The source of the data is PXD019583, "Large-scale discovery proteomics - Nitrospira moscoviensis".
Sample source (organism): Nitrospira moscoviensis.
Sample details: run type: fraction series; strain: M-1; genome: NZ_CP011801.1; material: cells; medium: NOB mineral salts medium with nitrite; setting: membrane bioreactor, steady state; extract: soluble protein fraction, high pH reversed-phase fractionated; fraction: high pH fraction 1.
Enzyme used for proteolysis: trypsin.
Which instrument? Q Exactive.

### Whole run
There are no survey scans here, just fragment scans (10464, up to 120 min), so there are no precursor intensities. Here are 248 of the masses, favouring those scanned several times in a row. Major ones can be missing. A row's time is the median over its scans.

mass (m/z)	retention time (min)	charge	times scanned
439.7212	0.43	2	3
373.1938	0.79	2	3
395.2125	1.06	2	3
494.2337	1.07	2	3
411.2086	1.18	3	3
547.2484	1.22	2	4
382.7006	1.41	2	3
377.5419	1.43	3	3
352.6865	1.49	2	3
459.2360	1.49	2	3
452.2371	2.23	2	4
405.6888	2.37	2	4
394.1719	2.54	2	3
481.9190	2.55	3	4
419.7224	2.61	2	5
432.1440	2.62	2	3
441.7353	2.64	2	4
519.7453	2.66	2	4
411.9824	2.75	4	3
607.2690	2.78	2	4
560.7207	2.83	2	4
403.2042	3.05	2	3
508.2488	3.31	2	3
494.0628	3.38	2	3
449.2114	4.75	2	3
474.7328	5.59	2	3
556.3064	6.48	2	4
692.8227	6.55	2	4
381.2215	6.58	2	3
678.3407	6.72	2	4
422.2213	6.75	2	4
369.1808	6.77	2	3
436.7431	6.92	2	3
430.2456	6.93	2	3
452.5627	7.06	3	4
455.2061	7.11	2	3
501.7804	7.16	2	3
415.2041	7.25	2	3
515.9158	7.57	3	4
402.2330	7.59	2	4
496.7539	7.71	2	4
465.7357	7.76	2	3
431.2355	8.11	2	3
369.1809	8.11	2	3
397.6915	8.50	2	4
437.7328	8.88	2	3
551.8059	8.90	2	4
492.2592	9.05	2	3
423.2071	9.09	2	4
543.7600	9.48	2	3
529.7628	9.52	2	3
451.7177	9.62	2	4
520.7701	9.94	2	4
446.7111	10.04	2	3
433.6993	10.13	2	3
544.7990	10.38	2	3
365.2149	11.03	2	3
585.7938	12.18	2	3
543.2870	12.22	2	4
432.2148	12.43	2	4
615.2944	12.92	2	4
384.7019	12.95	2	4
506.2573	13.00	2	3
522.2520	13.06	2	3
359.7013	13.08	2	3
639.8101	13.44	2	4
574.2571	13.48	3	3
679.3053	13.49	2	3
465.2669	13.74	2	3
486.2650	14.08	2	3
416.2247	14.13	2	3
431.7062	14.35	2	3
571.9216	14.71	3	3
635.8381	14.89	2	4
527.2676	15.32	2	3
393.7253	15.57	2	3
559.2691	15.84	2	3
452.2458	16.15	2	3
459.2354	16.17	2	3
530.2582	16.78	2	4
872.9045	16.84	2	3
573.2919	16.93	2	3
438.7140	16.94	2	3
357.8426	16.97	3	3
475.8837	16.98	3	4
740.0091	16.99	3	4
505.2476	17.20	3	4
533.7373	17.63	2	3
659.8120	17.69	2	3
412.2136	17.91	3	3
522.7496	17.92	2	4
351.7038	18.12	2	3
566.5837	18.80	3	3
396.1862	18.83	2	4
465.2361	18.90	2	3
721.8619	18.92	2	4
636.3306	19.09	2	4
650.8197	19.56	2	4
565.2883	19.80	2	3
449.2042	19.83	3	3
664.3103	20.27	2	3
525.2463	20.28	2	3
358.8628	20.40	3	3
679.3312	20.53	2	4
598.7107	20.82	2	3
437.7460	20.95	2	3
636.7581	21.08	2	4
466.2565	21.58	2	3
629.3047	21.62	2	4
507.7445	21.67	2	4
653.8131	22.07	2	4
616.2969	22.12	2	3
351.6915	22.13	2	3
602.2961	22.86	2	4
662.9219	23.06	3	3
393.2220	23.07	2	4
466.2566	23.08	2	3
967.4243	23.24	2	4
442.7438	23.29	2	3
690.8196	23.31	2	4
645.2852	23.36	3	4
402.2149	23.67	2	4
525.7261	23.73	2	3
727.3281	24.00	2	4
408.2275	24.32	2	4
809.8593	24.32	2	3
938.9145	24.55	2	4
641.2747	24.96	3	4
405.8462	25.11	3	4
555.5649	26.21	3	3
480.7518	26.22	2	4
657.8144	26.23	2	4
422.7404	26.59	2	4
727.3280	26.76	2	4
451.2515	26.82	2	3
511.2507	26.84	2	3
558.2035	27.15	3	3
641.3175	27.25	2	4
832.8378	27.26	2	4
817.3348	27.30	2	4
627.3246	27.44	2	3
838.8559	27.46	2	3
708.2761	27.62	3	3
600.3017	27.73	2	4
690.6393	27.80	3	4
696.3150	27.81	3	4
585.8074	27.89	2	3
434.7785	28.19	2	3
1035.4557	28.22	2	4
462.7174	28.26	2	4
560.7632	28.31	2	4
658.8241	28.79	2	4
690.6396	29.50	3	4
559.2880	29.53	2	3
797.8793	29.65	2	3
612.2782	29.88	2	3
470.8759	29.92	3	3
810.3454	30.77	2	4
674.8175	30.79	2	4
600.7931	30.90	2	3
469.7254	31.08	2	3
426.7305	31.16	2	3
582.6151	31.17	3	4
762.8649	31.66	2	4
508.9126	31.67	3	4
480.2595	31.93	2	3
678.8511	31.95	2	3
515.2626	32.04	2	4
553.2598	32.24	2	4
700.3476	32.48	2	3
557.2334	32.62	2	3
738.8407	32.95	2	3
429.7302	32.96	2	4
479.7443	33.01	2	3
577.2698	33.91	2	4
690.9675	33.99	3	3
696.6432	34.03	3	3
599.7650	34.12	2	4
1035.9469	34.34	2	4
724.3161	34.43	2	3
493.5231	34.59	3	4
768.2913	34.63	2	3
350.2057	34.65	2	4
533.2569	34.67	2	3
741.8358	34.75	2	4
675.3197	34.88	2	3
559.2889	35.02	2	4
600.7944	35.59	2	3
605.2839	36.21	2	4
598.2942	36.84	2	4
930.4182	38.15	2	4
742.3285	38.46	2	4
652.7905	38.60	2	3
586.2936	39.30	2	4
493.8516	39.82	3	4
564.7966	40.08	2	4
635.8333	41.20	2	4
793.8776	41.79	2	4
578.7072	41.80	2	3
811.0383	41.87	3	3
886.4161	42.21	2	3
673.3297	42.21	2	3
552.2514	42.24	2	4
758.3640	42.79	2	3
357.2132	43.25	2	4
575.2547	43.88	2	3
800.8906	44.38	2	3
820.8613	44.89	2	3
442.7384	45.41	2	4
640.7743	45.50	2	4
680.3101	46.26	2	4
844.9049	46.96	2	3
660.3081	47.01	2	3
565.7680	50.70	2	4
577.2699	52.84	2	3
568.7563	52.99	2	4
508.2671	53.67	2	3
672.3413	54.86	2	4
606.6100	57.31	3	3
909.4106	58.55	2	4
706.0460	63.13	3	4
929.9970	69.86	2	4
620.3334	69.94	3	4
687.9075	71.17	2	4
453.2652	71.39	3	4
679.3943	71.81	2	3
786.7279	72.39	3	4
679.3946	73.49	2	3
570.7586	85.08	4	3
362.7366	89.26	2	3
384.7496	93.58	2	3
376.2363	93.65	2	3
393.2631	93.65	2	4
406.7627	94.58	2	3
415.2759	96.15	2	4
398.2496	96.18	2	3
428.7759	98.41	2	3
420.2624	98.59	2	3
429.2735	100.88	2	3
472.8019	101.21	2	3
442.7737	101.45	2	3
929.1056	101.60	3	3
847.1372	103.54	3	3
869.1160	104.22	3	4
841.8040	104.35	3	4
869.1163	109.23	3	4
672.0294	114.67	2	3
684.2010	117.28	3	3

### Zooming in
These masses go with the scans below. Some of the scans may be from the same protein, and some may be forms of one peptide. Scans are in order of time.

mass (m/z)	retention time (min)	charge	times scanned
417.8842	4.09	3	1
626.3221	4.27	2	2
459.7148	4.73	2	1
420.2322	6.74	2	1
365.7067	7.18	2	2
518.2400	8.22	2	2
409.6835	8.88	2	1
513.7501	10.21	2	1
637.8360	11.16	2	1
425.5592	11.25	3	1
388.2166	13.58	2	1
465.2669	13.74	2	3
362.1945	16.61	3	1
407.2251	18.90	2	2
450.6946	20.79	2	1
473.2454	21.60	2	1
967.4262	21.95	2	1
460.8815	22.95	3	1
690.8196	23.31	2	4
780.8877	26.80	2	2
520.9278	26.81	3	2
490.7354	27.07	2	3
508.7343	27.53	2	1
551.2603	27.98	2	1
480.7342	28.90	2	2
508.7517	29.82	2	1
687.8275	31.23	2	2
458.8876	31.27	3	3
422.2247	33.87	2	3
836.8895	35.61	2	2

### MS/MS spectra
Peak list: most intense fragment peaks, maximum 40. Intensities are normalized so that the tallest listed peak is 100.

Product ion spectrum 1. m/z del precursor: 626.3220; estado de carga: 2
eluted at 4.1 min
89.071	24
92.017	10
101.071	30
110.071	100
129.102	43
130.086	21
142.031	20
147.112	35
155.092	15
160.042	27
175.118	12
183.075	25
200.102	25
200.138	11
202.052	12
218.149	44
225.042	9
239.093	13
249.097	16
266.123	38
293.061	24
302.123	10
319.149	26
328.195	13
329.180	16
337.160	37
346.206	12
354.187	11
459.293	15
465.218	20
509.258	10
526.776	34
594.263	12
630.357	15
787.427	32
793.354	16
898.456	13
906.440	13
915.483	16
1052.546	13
Marked peaks: 101.071 immonium Q, 110.071 immonium H, 129.102 y1-H2O, 130.086 y1-NH3, 147.112 y1, 183.075 b2-NH3, 200.102 b2, 200.138 y2-H2O, 218.149 y2, 266.123 int. QH, 319.149 b3-H2O, 328.195 y3-H2O, 329.180 y3-NH3, 337.160 b3, 346.206 y3, 459.293 y4, 465.218 b4, 526.776 y9++, 787.427 y7, 793.354 b7, 898.456 y8-NH3, 906.440 b8, 915.483 y8, 1052.546 y9
Likeliest peptide: AQHQAQELQAK
Posterior probability: 0.99
From: Putative Tol-Pal system protein YbgF (Modular protein) (NITMOv2_3694, A0A0K2GGL8)

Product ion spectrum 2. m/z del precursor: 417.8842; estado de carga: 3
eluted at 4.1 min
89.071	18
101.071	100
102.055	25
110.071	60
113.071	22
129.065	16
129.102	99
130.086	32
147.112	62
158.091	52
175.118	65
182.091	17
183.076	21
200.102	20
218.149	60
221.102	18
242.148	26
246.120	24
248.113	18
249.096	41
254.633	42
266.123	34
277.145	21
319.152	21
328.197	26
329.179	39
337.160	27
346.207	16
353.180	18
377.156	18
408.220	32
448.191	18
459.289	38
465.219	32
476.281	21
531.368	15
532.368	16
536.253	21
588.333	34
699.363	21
Same neutral mass as scan 1, in a different charge state and at about the same time. Shared peaks include that scan's b2, b3, b4, y1, y2, y3 and y4.
Marked peaks: 101.071 immonium Q, 102.055 immonium E, 110.071 immonium H, 129.102 y1-H2O, 130.086 y1-NH3, 147.112 y1, 182.091 b2-H2O, 183.076 b2-NH3, 200.102 b2, 218.149 y2, 242.148 int. LQ, 266.123 int. QH, 319.152 b3-H2O, 328.197 y3-H2O, 329.179 y3-NH3, 337.160 b3, 346.207 y3, 448.191 b4-NH3, 459.289 y4, 465.219 b4, 536.253 b5, 588.333 y5, 699.363 y6-NH3
Likeliest peptide: AQHQAQELQAK
Posterior probability: 0.99
From: Putative Tol-Pal system protein YbgF (Modular protein) (NITMOv2_3694, A0A0K2GGL8)

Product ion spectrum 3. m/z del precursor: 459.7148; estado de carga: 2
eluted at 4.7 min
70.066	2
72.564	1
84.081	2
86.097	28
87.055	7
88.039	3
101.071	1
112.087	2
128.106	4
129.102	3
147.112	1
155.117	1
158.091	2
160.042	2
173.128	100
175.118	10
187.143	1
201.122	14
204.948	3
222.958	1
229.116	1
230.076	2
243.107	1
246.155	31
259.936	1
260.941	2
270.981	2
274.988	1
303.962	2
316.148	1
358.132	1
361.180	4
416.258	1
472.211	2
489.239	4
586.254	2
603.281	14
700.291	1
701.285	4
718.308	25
Marked peaks: 86.097 immonium L/I, 87.055 immonium N, 88.039 immonium D, 101.071 immonium Q, 112.087 immonium R-NH3, 158.091 y1-NH3, 173.128 a2, 175.118 y1, 201.122 b2, 229.116 int. LD, 230.076 int. DN, 243.107 int. NQ, 246.155 y2, 316.148 b3, 358.132 int. DNQ, 361.180 y3, 472.211 y4-NH3, 489.239 y4, 586.254 y5-NH3, 603.281 y5, 700.291 y6-H2O, 701.285 y6-NH3, 718.308 y6
Likeliest peptide: SLDNQDAR
Posterior probability: 0.99
From: Putative Tol-Pal system protein YbgF (Modular protein) (NITMOv2_3694, A0A0K2GGL8)

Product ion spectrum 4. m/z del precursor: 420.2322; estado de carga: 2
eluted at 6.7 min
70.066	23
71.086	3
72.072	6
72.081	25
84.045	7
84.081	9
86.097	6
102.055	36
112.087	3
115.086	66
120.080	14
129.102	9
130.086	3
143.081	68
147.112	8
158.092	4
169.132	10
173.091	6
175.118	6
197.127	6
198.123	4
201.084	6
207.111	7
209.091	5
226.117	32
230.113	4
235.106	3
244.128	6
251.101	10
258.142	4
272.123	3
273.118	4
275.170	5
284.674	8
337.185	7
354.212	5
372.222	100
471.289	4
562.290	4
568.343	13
Marked peaks: 70.066 immonium P, 72.081 immonium V, 84.045 immonium E-H2O, 84.081 immonium K-NH3, 102.055 immonium E, 115.086 a2, 129.102 y1-H2O, 130.086 y1-NH3, 143.081 b2, 147.112 y1, 169.132 int. PV-CO, 173.091 int. AE-CO, 197.127 int. PV, 198.123 int. PQ-CO, 201.084 int. AE, 226.117 int. PQ, 244.128 a3, 258.142 y2-NH3, 272.123 b3, 275.170 y2, 284.674 y5++, 354.212 y3-H2O, 372.222 y3, 471.289 y4, 568.343 y5
Likeliest peptide: AAEPVPQK
Posterior probability: 0.99
From: Histidine--tRNA ligase (hisS, A0A0K2GJW2)

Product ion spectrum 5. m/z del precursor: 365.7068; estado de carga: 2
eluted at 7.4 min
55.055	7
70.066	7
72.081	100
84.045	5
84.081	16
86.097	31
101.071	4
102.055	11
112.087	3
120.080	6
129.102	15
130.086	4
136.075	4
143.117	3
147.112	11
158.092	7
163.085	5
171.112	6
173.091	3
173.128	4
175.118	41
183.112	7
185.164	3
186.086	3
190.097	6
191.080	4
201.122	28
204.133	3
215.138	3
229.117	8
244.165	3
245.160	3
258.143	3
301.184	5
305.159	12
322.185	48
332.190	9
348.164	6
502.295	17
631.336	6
Marked peaks: 72.081 immonium V, 84.045 immonium E-H2O, 84.081 immonium K-NH3, 86.097 immonium L/I, 101.071 immonium Q, 102.055 immonium E, 129.102 y1-H2O, 130.086 y1-NH3, 143.117 int. GL-CO, 147.112 y1, 158.092 int. GQ-CO, 171.112 int. GL, 186.086 int. GQ, 201.122 a2, 229.117 b2, 258.143 a3, 332.190 y3, 502.295 y5, 631.336 y6
Likeliest peptide: VEGLGQK
Posterior probability: 0.95
From: Putative Tol-Pal system protein YbgF (Modular protein) (NITMOv2_3694, A0A0K2GGL8)

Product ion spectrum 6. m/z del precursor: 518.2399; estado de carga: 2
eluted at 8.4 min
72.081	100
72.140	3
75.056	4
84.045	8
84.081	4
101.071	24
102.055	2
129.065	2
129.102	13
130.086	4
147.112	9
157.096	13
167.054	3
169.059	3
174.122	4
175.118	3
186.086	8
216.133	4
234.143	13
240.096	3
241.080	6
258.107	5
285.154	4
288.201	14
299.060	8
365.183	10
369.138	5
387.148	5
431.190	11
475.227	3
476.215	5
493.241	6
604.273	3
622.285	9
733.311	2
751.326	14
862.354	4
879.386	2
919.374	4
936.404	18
Marked peaks: 72.081 immonium V, 84.045 immonium E-H2O, 84.081 immonium K-NH3, 101.071 immonium Q, 102.055 immonium E, 129.102 a2, 130.086 y1-NH3, 147.112 y1, 157.096 b2, 186.086 int. GQ, 216.133 y2-H2O, 234.143 y2, 240.096 int. QE-H2O, 258.107 int. QE, 285.154 b3, 365.183 y3, 369.138 int. QEE-H2O, 387.148 int. QEE, 431.190 y7-H2O++, 475.227 y4-H2O, 476.215 y4-NH3, 493.241 y4, 604.273 y5-H2O, 622.285 y5, 733.311 y6-H2O, 751.326 y6, 862.354 y7-NH3, 879.386 y7, 919.374 y8-NH3, 936.404 y8
Likeliest peptide: VGQEEQMSK
Posterior probability: 0.99
From: Putative Tol-Pal system protein YbgF (Modular protein) (NITMOv2_3694, A0A0K2GGL8)

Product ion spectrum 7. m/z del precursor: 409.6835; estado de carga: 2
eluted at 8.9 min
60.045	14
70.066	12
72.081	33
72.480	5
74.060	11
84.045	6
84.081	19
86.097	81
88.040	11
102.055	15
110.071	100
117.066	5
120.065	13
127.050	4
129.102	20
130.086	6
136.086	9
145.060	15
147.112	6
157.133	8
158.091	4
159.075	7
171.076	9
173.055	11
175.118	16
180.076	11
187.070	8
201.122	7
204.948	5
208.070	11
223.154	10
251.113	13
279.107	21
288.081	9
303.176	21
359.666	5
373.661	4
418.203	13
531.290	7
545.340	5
Marked peaks: 86.097 immonium L/I, 88.040 a1, 145.060 a2, 158.091 y1-NH3, 173.055 b2, 175.118 y1, 288.081 b3, 303.176 y3, 418.203 y4, 531.290 y5
Likeliest peptide: DGDLDGAR
Posterior probability: 0.99
From: Putative Tol-Pal system protein YbgF (Modular protein) (NITMOv2_3694, A0A0K2GGL8)

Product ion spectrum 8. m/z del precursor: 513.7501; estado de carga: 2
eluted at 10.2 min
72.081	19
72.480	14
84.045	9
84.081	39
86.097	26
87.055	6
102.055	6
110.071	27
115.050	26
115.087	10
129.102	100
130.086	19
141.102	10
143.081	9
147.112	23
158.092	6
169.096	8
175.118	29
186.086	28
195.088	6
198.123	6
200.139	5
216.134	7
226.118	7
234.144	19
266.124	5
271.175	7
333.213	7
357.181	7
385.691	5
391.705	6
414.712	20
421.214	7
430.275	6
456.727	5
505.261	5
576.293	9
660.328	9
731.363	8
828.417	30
Marked peaks: 72.081 immonium V, 84.081 immonium K-NH3, 87.055 a1, 110.071 immonium H, 115.050 b1, 129.102 y1-H2O, 130.086 y1-NH3, 147.112 y1, 158.092 a2, 186.086 b2, 216.134 y2-H2O, 234.144 y2, 266.124 int. AGH, 333.213 y3, 357.181 y7++, 385.691 y8++, 421.214 y9++, 456.727 y10++, 505.261 y5, 576.293 y6
Likeliest peptide: (carb)-AAAGHAGDVSK
Posterior probability: 0.90
From: Putative Tol-Pal system protein YbgF (Modular protein) (NITMOv2_3694, A0A0K2GGL8)

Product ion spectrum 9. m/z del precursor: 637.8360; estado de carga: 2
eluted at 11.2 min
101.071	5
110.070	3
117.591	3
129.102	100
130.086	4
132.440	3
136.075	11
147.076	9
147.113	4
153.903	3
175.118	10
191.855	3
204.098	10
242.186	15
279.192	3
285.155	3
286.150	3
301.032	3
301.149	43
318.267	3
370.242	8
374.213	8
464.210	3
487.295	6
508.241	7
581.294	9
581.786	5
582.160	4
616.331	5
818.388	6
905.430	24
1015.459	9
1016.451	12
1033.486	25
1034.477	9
Marked peaks: 101.071 immonium Q, 175.118 y1, 242.186 b2, 286.150 y2-NH3, 370.242 b3, 374.213 y3, 487.295 y4, 508.241 y9-H2O++, 581.294 y10++, 616.331 y5, 818.388 y7, 905.430 y8, 1016.451 y9-NH3, 1033.486 y9
Likeliest peptide: IKQSSDELAQR
Posterior probability: 0.99
From: Putative Tol-Pal system protein YbgF (Modular protein) (NITMOv2_3694, A0A0K2GGL8)

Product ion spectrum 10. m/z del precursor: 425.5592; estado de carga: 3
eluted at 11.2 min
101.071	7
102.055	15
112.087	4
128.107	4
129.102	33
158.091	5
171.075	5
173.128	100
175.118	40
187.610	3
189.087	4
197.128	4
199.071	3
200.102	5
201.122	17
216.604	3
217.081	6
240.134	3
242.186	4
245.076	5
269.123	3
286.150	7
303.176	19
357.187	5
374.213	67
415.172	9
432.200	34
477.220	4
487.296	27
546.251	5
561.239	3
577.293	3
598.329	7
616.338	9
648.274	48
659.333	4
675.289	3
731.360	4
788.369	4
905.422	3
Same neutral mass as scan 9, in a different charge state and at about the same time. Shared peaks include that scan's b2, y1, y3, y4, y5 and y8.
Marked peaks: 101.071 immonium Q, 102.055 immonium E, 112.087 immonium R-NH3, 158.091 y1-NH3, 175.118 y1, 187.610 y3++, 242.186 b2, 286.150 y2-NH3, 303.176 y2, 357.187 y3-NH3, 374.213 y3, 487.296 y4, 598.329 y5-H2O, 616.338 y5, 659.333 b6, 731.360 y6, 788.369 b7, 905.422 y8
Likeliest peptide: IKQSSDELAQR
Posterior probability: 0.98
From: Putative Tol-Pal system protein YbgF (Modular protein) (NITMOv2_3694, A0A0K2GGL8)

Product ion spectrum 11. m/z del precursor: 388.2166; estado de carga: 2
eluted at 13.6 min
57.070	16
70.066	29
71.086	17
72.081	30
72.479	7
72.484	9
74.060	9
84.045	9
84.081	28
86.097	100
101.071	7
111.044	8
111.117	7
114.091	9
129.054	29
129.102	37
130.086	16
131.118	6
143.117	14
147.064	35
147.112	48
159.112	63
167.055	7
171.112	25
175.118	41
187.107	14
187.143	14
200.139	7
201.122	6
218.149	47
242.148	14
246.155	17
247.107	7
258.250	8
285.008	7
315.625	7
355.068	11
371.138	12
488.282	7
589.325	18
Marked peaks: 72.081 immonium V, 74.060 immonium T, 84.045 immonium E-H2O, 86.097 immonium L/I, 159.112 a2, 175.118 y1, 187.107 b2, 246.155 y2, 488.282 y4, 589.325 y5
Likeliest peptide: SVTLEAR
Posterior probability: 0.95
From: histidine kinase (NITMOv2_1865, A0A0K2GBF4)

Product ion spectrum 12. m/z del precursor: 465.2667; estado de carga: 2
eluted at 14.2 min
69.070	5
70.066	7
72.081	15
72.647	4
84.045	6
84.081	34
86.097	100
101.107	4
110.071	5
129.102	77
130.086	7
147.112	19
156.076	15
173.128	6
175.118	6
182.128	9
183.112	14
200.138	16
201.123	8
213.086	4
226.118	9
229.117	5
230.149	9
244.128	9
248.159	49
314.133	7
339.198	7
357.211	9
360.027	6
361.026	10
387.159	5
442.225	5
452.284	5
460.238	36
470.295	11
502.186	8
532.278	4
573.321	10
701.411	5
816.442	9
Marked peaks: 70.066 immonium P, 84.081 immonium K-NH3, 86.097 immonium L/I, 101.107 immonium K, 129.102 y1-H2O, 130.086 y1-NH3, 147.112 y1, 201.123 a2, 213.086 int. PD, 229.117 b2, 230.149 y2-H2O, 244.128 int. DK, 248.159 y2, 314.133 int. PDT, 339.198 b3-H2O, 357.211 b3, 442.225 y4-H2O, 452.284 b4-H2O, 460.238 y4, 470.295 b4, 573.321 y5, 701.411 y6, 816.442 y7
Likeliest peptide: IDKLPDTK
Posterior probability: 0.99
From: Lon protease (lon, A0A0K2GGH6)

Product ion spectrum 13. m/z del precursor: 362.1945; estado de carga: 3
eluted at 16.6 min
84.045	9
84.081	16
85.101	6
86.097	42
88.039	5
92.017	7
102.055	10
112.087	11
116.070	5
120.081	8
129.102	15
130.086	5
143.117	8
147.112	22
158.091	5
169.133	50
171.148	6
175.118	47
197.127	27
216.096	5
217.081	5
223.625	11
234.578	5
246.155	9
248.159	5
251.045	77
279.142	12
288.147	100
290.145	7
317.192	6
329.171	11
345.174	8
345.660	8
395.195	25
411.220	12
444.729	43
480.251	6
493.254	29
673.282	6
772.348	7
Marked peaks: 84.045 immonium E-H2O, 88.039 immonium D, 102.055 immonium E, 112.087 immonium R-NH3, 158.091 y1-NH3, 169.133 a2, 175.118 y1, 197.127 b2, 223.625 y3++, 279.142 y4-H2O++, 288.147 y4++, 290.145 y2, 329.171 y8+++, 345.660 y5++, 395.195 y6++, 411.220 int. PVVD, 444.729 y7++, 493.254 y8++, 673.282 y5-NH3, 772.348 y6-NH3
Likeliest peptide: VPVVDERDR
Posterior probability: 0.99
From: CBS domain-containing protein (NITMOv2_3859, A0A0K2GH30)

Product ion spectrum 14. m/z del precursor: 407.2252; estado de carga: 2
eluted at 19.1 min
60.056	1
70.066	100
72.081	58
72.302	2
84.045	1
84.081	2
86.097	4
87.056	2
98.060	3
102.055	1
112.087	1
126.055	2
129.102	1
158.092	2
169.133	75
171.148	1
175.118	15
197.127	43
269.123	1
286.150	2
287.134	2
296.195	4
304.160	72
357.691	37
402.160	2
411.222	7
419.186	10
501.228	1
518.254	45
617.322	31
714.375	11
Compared with scan 13, this peptide measures about 271.13 Da lighter. Recurring here: that scan's b2 and y1. Moved by the same mass, divided by the ion's charge: scan 13's y8++ to 357.691 (y6++ here).
Marked peaks: 70.066 immonium P, 72.081 immonium V, 84.045 immonium E-H2O, 102.055 immonium E, 112.087 immonium R-NH3, 158.092 y1-NH3, 169.133 a2, 175.118 y1, 197.127 b2, 286.150 y2-H2O, 287.134 y2-NH3, 296.195 b3, 304.160 y2, 357.691 y6++, 402.160 y3-NH3, 411.222 int. PVVD, 419.186 y3, 501.228 y4-NH3, 518.254 y4, 617.322 y5, 714.375 y6
Likeliest peptide: VPVVDER
Posterior probability: 0.99
From: CBS domain-containing protein (NITMOv2_3859, A0A0K2GH30)

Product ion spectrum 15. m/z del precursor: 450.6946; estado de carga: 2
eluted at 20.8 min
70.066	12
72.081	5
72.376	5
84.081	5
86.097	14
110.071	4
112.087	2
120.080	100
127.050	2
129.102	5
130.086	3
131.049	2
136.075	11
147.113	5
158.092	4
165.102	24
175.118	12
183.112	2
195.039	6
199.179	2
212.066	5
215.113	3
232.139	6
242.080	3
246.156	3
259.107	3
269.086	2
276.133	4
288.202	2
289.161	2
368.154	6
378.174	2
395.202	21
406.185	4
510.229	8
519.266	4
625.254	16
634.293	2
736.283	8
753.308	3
Marked peaks: 112.087 immonium R-NH3, 120.080 immonium F, 136.075 immonium Y, 158.092 y1-NH3, 175.118 y1, 215.113 y2-NH3, 232.139 y2, 259.107 b2-NH3, 276.133 b2, 368.154 y6-H2O++, 378.174 y3-NH3, 395.202 y3, 510.229 y4, 625.254 y5, 736.283 y6-NH3, 753.308 y6
Likeliest peptide: FQDDYGR
Posterior probability: 0.99
From: mannose-1-phosphate guanylyltransferase (cpsB, A0A0K2GG84)

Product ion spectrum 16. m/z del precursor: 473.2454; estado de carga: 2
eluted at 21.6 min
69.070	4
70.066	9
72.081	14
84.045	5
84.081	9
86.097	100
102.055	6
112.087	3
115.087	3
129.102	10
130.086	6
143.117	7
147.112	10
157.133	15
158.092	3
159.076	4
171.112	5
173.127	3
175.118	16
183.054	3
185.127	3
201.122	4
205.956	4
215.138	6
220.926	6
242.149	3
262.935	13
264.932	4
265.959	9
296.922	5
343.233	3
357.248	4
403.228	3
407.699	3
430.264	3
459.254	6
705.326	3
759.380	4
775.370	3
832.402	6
Marked peaks: 70.066 immonium P, 72.081 immonium V, 84.045 immonium E-H2O, 84.081 immonium K-NH3, 86.097 immonium L/I, 102.055 immonium E, 129.102 y1-H2O, 130.086 y1-NH3, 143.117 a2, 147.112 y1, 159.076 int. GT, 171.112 b2, 343.233 y3, 407.699 y8-H2O++, 430.264 y4, 832.402 y8
Likeliest peptide: IGTEDSPVK
Posterior probability: 0.99
From: MoaD/ThiS family protein (NITMOv2_1868, A0A0K2GBG1)

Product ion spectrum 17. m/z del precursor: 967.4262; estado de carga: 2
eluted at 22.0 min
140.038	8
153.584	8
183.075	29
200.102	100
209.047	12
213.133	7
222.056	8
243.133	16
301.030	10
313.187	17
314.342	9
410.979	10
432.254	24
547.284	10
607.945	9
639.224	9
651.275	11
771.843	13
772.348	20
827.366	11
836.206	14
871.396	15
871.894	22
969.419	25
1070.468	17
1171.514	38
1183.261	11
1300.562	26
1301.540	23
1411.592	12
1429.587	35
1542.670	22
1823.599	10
Marked peaks: none made
Likeliest peptide: unassigned

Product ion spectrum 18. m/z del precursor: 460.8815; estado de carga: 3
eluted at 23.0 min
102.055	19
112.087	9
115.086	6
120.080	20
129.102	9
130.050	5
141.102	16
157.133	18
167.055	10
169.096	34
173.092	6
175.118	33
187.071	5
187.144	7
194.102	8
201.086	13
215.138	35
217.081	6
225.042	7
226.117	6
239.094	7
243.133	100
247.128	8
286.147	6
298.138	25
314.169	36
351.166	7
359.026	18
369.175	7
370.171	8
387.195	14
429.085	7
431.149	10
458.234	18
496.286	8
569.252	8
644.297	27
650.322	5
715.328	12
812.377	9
Marked peaks: 102.055 a1, 112.087 immonium R-NH3, 173.092 a2, 175.118 y1, 194.102 y3++, 201.086 b2, 226.117 int. PAG, 298.138 int. PAE, 351.166 b4-H2O, 369.175 b4, 370.171 y3-NH3, 387.195 y3, 458.234 y4, 569.252 b6, 644.297 y6, 715.328 y7, 812.377 y8
Likeliest peptide: EAAPAEPAGEAPDR
Posterior probability: 0.99
From: Putative Tol-Pal system protein YbgF (Modular protein) (NITMOv2_3694, A0A0K2GGL8)

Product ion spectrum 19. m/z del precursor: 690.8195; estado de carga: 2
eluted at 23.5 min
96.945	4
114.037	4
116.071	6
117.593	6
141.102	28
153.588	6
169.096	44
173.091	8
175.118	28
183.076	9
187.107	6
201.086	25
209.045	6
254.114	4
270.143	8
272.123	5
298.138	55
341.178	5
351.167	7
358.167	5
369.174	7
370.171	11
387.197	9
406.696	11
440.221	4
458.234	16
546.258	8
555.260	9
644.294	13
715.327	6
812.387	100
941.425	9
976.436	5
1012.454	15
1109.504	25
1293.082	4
Same neutral mass as scan 18, in a different charge state. The peaks in common include that scan's b2, b4, y1, y3, y4, y6, y7 and y8.
Marked peaks: 141.102 int. AP-CO, 169.096 int. AP, 173.091 a2, 175.118 y1, 183.076 b2-H2O, 201.086 b2, 254.114 b3-H2O, 272.123 b3, 298.138 int. PAE, 341.178 a4, 351.167 b4-H2O, 358.167 y7++, 369.174 b4, 370.171 y3-NH3, 387.197 y3, 406.696 y8++, 440.221 y4-H2O, 458.234 y4, 546.258 y11-H2O++, 555.260 y11++, 644.294 y6, 715.327 y7, 812.387 y8, 941.425 y9, 976.436 b11-H2O, 1012.454 y10, 1109.504 y11
Likeliest peptide: EAAPAEPAGEAPDR
Posterior probability: 0.99
From: Putative Tol-Pal system protein YbgF (Modular protein) (NITMOv2_3694, A0A0K2GGL8)

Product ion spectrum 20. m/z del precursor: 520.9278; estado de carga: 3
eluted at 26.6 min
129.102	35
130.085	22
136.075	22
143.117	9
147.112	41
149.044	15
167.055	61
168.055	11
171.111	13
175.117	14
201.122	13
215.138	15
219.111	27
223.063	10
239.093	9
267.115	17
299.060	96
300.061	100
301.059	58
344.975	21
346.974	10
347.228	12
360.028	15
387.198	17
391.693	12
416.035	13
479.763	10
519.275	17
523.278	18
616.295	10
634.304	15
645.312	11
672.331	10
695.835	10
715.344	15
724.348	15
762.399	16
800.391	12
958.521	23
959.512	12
Against scan 16, the neutral mass is about 615.29 Da heavier. The peaks in common include that scan's b2 and y1. Shifted by that mass: that scan's y3 to 958.521 (y9 here).
Marked peaks: 129.102 y1-H2O, 130.085 y1-NH3, 143.117 a2, 147.112 y1, 171.111 b2, 347.228 y3, 479.763 y9++, 519.275 y5, 523.278 y10++, 616.295 y6-H2O, 634.304 y6, 645.312 y12++, 695.835 y13++, 715.344 y14-H2O++, 724.348 y14++, 762.399 y7, 958.521 y9
Likeliest peptide: IGTEDSPVKDGDTVK
Posterior probability: 0.99
From: MoaD/ThiS family protein (NITMOv2_1868, A0A0K2GBG1)

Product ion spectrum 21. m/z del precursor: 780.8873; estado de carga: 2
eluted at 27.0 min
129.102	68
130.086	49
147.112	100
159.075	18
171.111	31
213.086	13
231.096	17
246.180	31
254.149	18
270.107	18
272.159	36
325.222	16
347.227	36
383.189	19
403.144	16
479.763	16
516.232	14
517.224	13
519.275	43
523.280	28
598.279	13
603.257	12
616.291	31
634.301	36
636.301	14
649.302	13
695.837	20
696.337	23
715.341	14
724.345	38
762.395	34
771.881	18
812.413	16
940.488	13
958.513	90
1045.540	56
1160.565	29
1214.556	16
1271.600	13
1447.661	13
Same neutral mass as scan 20, in a different charge state and at about the same time. The peaks in common include scan 20's y5, y6, y7, y9, y9++, y10++, y13++ and y14++.
Marked peaks: 129.102 y1-H2O, 130.086 y1-NH3, 147.112 y1, 159.075 int. GT, 171.111 b2, 213.086 int. TE-H2O, 231.096 int. TE, 246.180 y2, 254.149 b3-H2O, 272.159 b3, 325.222 int. PVK, 347.227 y3, 383.189 b4-H2O, 403.144 int. GTED, 479.763 y9++, 516.232 b5, 519.275 y5, 523.280 y10++, 603.257 b6, 616.291 y6-H2O, 634.301 y6, 636.301 y12-H2O++, 649.302 b13-H2O++, 695.837 y13++, 696.337 y13++ M+1, 715.341 y14-H2O++, 724.345 y14++, 762.395 y7, 771.881 parent-H2O++, 958.513 y9, 1045.540 y10, 1160.565 y11, 1214.556 b12, 1271.600 y12-H2O
Likeliest peptide: IGTEDSPVKDGDTVK
Posterior probability: 0.99
From: MoaD/ThiS family protein (NITMOv2_1868, A0A0K2GBG1)

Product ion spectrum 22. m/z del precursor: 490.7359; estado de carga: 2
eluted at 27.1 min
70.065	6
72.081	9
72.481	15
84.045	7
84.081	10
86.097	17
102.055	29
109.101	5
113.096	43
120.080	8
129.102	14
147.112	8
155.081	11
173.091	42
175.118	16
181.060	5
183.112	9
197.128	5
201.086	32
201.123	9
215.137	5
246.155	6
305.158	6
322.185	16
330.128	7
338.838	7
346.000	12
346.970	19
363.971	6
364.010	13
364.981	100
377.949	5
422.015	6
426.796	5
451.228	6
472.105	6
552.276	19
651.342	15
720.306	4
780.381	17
Marked peaks: 72.081 immonium V, 84.045 immonium E-H2O, 102.055 immonium E, 120.080 immonium F, 173.091 a2, 175.118 y1, 201.086 b2, 305.158 y2-NH3, 322.185 y2, 330.128 b3, 451.228 y3, 552.276 y4, 651.342 y5, 780.381 y6
Likeliest peptide: AEEVTEFR
Posterior probability: 0.99
From: Lon protease (lon, A0A0K2GGH6)

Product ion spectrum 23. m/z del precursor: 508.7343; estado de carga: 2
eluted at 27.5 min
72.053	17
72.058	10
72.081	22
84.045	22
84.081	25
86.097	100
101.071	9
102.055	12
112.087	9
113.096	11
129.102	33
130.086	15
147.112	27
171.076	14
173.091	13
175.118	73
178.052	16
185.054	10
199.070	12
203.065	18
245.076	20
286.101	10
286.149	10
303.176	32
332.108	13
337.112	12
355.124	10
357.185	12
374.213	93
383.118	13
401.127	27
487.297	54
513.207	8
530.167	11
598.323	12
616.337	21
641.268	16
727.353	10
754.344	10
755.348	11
Relative to scan 10, this peptide measures about 258.20 Da lighter. The peaks in common include scan 10's y1, y2, y3, y4 and y5. Moved by the same mass: that scan's b6 to 401.127 (b4 here), b7 to 530.167 (b5 here).
Marked peaks: 84.045 a1, 86.097 immonium L/I, 101.071 immonium Q, 102.055 immonium E, 112.087 immonium R-NH3, 171.076 a2, 175.118 y1, 185.054 int. SD-H2O, 199.070 b2, 203.065 int. SD, 245.076 int. DE, 286.101 b3, 286.149 y2-NH3, 303.176 y2, 332.108 int. SDE, 357.185 y3-NH3, 374.213 y3, 383.118 b4-H2O, 401.127 b4, 487.297 y4, 530.167 b5, 598.323 y5-H2O, 616.337 y5
Likeliest peptide: (pyro)-QSSDELAQR
Posterior probability: 0.99
From: Putative Tol-Pal system protein YbgF (Modular protein) (NITMOv2_3694, A0A0K2GGL8)

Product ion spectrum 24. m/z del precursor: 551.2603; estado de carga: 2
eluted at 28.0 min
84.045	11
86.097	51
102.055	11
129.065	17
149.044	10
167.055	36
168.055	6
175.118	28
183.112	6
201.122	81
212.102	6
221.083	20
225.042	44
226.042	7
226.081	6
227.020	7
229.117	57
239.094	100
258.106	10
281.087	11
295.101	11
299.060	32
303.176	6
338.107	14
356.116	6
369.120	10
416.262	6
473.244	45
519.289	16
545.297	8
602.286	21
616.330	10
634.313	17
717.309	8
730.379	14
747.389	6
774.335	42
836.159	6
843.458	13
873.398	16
Marked peaks: 84.045 immonium E-H2O, 86.097 immonium L/I, 102.055 immonium E, 175.118 y1, 201.122 a2, 212.102 int. PGG, 229.117 b2, 473.244 y5, 602.286 y6, 717.309 y7, 774.335 y8, 873.398 y9
Likeliest peptide: DLVGDEPGGSR
Posterior probability: 0.99
From: histidine kinase (NITMOv2_3002, A0A0K2GFP7)

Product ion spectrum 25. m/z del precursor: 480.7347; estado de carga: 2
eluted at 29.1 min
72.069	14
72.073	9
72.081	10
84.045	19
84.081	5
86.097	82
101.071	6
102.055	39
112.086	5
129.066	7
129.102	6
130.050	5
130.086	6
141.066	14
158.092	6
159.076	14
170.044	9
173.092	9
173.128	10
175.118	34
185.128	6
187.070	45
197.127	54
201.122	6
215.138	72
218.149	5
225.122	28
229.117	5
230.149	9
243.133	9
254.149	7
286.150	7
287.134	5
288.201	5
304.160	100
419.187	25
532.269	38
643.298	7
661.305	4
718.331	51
Marked peaks: 84.045 immonium E-H2O, 86.097 immonium L/I, 102.055 a1, 112.086 immonium R-NH3, 158.092 y1-NH3, 159.076 int. GE-CO, 175.118 y1, 187.070 int. GE, 201.122 int. LD-CO, 215.138 a2, 225.122 b2-H2O, 229.117 int. LD, 243.133 b2, 286.150 y2-H2O, 287.134 y2-NH3, 304.160 y2, 419.187 y3, 532.269 y4, 643.298 y5-H2O, 718.331 y6
Likeliest peptide: ELGELDER
Posterior probability: 0.99
From: Lon protease (lon, A0A0K2GGH6)

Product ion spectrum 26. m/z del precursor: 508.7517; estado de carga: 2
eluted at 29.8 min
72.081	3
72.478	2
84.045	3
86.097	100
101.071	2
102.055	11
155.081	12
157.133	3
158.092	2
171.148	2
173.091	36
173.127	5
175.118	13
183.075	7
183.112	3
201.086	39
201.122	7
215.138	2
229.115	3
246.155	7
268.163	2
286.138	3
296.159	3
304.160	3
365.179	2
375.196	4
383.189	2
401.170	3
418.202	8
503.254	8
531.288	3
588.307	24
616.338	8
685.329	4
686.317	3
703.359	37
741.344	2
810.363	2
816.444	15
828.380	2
Marked peaks: 84.045 immonium E-H2O, 86.097 immonium L/I, 102.055 a1, 158.092 y1-NH3, 173.091 a2, 175.118 y1, 183.075 b2-H2O, 201.086 b2, 201.122 int. LN(deam)-CO, 229.115 int. LN(deam), 286.138 int. LN(deam)G, 296.159 b3-H2O, 304.160 y2, 418.202 y3, 531.288 y4, 588.307 y5, 685.329 y6-H2O
Likeliest peptide: EALN(deam)GLNER
Posterior probability: 0.99
From: Putative Tol-Pal system protein YbgF (Modular protein) (NITMOv2_3694, A0A0K2GGL8)

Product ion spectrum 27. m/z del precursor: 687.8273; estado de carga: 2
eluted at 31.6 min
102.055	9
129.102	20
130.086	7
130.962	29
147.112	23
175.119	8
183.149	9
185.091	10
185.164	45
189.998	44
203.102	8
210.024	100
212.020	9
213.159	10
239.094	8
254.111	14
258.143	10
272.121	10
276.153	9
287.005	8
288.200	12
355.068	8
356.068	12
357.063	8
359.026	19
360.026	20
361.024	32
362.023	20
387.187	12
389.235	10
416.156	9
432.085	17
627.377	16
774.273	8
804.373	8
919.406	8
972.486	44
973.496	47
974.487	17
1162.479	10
Marked peaks: 102.055 immonium E, 129.102 y1-H2O, 130.086 y1-NH3, 147.112 y1, 185.164 a2, 213.159 b2, 258.143 y2-H2O, 276.153 y2, 389.235 y3, 804.373 y6, 919.406 y7, 1162.479 y9
Likeliest peptide: VLNEDHYDLEK
Posterior probability: 0.99
From: Lon protease (lon, A0A0K2GGH6)

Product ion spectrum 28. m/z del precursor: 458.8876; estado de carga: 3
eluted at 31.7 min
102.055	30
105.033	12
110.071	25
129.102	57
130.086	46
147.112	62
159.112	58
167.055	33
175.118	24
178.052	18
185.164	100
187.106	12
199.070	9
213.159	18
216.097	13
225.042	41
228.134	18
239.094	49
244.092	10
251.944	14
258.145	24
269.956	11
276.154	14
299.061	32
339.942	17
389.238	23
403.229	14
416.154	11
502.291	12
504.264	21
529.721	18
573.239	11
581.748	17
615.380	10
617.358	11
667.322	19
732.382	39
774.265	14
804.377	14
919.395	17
Same neutral mass as scan 27, in a different charge state and at about the same time. The peaks in common include that scan's b2, y1, y2, y3 and y6.
Marked peaks: 102.055 immonium E, 110.071 immonium H, 129.102 y1-H2O, 130.086 y1-NH3, 147.112 y1, 185.164 a2, 213.159 b2, 258.145 y2-H2O, 276.154 y2, 389.238 y3, 416.154 int. DHY, 504.264 y4, 573.239 y9-NH3++, 581.748 y9++, 667.322 y5, 804.377 y6
Likeliest peptide: VLNEDHYDLEK
Posterior probability: 0.99
From: Lon protease (lon, A0A0K2GGH6)

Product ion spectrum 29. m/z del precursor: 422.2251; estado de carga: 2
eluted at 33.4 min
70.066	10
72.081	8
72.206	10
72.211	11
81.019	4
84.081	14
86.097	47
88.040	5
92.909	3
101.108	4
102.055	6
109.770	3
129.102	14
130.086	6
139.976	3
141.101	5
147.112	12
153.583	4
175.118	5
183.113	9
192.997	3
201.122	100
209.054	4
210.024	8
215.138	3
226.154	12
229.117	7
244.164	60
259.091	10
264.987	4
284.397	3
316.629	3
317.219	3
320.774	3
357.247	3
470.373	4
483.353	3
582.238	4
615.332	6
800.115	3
Marked peaks: 70.066 immonium P, 84.081 immonium K-NH3, 86.097 immonium L/I, 88.040 a1, 101.108 immonium K, 102.055 immonium E, 129.102 y1-H2O, 130.086 y1-NH3, 147.112 y1, 201.122 a2, 226.154 y2-H2O, 229.117 b2, 244.164 y2, 259.091 int. EE, 357.247 y3, 615.332 y5
Likeliest peptide: DLEEIPK
Posterior probability: 0.90
From: Lon protease (lon, A0A0K2GGH6)

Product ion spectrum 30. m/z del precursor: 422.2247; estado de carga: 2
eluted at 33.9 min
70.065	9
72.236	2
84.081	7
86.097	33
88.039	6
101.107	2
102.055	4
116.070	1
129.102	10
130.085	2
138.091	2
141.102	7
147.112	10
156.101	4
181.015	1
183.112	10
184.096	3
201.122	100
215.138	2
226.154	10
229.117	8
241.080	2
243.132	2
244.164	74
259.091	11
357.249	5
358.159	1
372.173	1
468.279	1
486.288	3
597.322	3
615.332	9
The same precursor as scan 29 and at about the same time. Recurring here: scan 29's b2, y1, y2, y3 and y5.
Marked peaks: 70.065 immonium P, 84.081 immonium K-NH3, 86.097 immonium L/I, 88.039 a1, 101.107 immonium K, 102.055 immonium E, 129.102 y1-H2O, 130.085 y1-NH3, 147.112 y1, 201.122 a2, 215.138 int. LE-CO, 226.154 y2-H2O, 229.117 b2, 241.080 int. EE-H2O, 243.132 int. LE, 244.164 y2, 259.091 int. EE, 357.249 y3, 358.159 b3, 372.173 int. LEE, 468.279 y4-H2O, 486.288 y4, 597.322 y5-H2O, 615.332 y5
Likeliest peptide: DLEEIPK
Posterior probability: 0.99
From: Lon protease (lon, A0A0K2GGH6)

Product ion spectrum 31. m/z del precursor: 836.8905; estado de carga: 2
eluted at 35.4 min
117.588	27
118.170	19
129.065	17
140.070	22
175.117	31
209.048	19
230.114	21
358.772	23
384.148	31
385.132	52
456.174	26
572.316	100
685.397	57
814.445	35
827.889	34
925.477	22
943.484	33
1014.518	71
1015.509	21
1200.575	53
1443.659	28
Marked peaks: 129.065 int. AG, 175.117 y1, 230.114 b2, 384.148 b4-H2O, 385.132 b4-NH3, 456.174 b5-NH3, 572.316 y5, 685.397 y6, 814.445 y7, 827.889 parent-H2O++, 925.477 y8-H2O, 943.484 y8, 1014.518 y9, 1200.575 y11, 1443.659 y14
Likeliest peptide: QTGDAGEAEELPQATR
Posterior probability: 0.99
From: histidine kinase (NITMOv2_3002, A0A0K2GFP7)

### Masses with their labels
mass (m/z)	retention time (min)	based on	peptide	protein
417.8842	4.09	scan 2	AQHQAQELQAK	Putative Tol-Pal system protein YbgF (Modular protein) (A0A0K2GGL8)
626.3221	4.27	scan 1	AQHQAQELQAK	Putative Tol-Pal system protein YbgF (Modular protein) (A0A0K2GGL8)
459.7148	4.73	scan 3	SLDNQDAR	Putative Tol-Pal system protein YbgF (Modular protein) (A0A0K2GGL8)
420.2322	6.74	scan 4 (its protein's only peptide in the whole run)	AAEPVPQK	hisS (rests on one peptide)
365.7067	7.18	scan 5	VEGLGQK	Putative Tol-Pal system protein YbgF (Modular protein) (A0A0K2GGL8)
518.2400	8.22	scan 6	VGQEEQMSK	Putative Tol-Pal system protein YbgF (Modular protein) (A0A0K2GGL8)
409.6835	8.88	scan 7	DGDLDGAR	Putative Tol-Pal system protein YbgF (Modular protein) (A0A0K2GGL8)
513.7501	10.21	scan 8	(carb)-AAAGHAGDVSK	Putative Tol-Pal system protein YbgF (Modular protein) (A0A0K2GGL8)
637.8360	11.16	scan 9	IKQSSDELAQR	Putative Tol-Pal system protein YbgF (Modular protein) (A0A0K2GGL8)
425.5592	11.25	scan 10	IKQSSDELAQR	Putative Tol-Pal system protein YbgF (Modular protein) (A0A0K2GGL8)
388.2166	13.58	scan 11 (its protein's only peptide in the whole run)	SVTLEAR	histidine kinase (A0A0K2GBF4) (rests on one peptide)
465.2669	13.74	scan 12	IDKLPDTK	lon
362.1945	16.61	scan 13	VPVVDERDR	CBS domain-containing protein (A0A0K2GH30)
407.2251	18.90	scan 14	VPVVDER	CBS domain-containing protein (A0A0K2GH30)
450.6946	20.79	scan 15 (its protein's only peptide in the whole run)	FQDDYGR	cpsB (rests on one peptide)
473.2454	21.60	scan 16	IGTEDSPVK	MoaD/ThiS family protein (A0A0K2GBG1)
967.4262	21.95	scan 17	unknown	-
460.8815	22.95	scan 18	EAAPAEPAGEAPDR	Putative Tol-Pal system protein YbgF (Modular protein) (A0A0K2GGL8)
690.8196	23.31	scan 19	EAAPAEPAGEAPDR	Putative Tol-Pal system protein YbgF (Modular protein) (A0A0K2GGL8)
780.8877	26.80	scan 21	IGTEDSPVKDGDTVK	MoaD/ThiS family protein (A0A0K2GBG1)
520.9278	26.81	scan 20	IGTEDSPVKDGDTVK	MoaD/ThiS family protein (A0A0K2GBG1)
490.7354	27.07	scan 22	AEEVTEFR	lon
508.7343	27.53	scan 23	(pyro)-QSSDELAQR	Putative Tol-Pal system protein YbgF (Modular protein) (A0A0K2GGL8)
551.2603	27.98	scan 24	DLVGDEPGGSR	histidine kinase (A0A0K2GFP7)
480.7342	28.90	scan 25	ELGELDER	lon
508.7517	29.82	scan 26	EALN(deam)GLNER	Putative Tol-Pal system protein YbgF (Modular protein) (A0A0K2GGL8)
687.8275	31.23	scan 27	VLNEDHYDLEK	lon
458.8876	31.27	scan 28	VLNEDHYDLEK	lon
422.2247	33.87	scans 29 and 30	DLEEIPK	lon
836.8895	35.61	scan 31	QTGDAGEAEELPQATR	histidine kinase (A0A0K2GFP7)

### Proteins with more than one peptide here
- Scans 1, 2, 3, 5, 6, 7, 8, 9, 10, 18, 19, 23 and 26: 10 peptides of Putative Tol-Pal system protein YbgF (Modular protein) (NITMOv2_3694, A0A0K2GGL8). These scans cover residues 53-63, 89-99, 138-145, 220-237, 249-259, 304-310, 393-406 and 418-425 of its 529 residues.
- Scans 12, 22, 25, 27, 28, 29 and 30: 5 peptides of Lon protease (lon, A0A0K2GGH6). These scans cover residues 124-131, 252-267, 331-341 and 755-761 of its 835 residues.
- Scans 13 and 14: 2 peptides of CBS domain-containing protein (NITMOv2_3859, A0A0K2GH30). These scans cover residues 116-124 of its 147 residues.
- Scans 16, 20 and 21: 2 peptides of MoaD/ThiS family protein (NITMOv2_1868, A0A0K2GBG1). These scans cover residues 61-75 of its 92 residues.
- Scans 24 and 31: 2 peptides of histidine kinase (NITMOv2_3002, A0A0K2GFP7). These scans cover residues 53-79 of its 667 residues.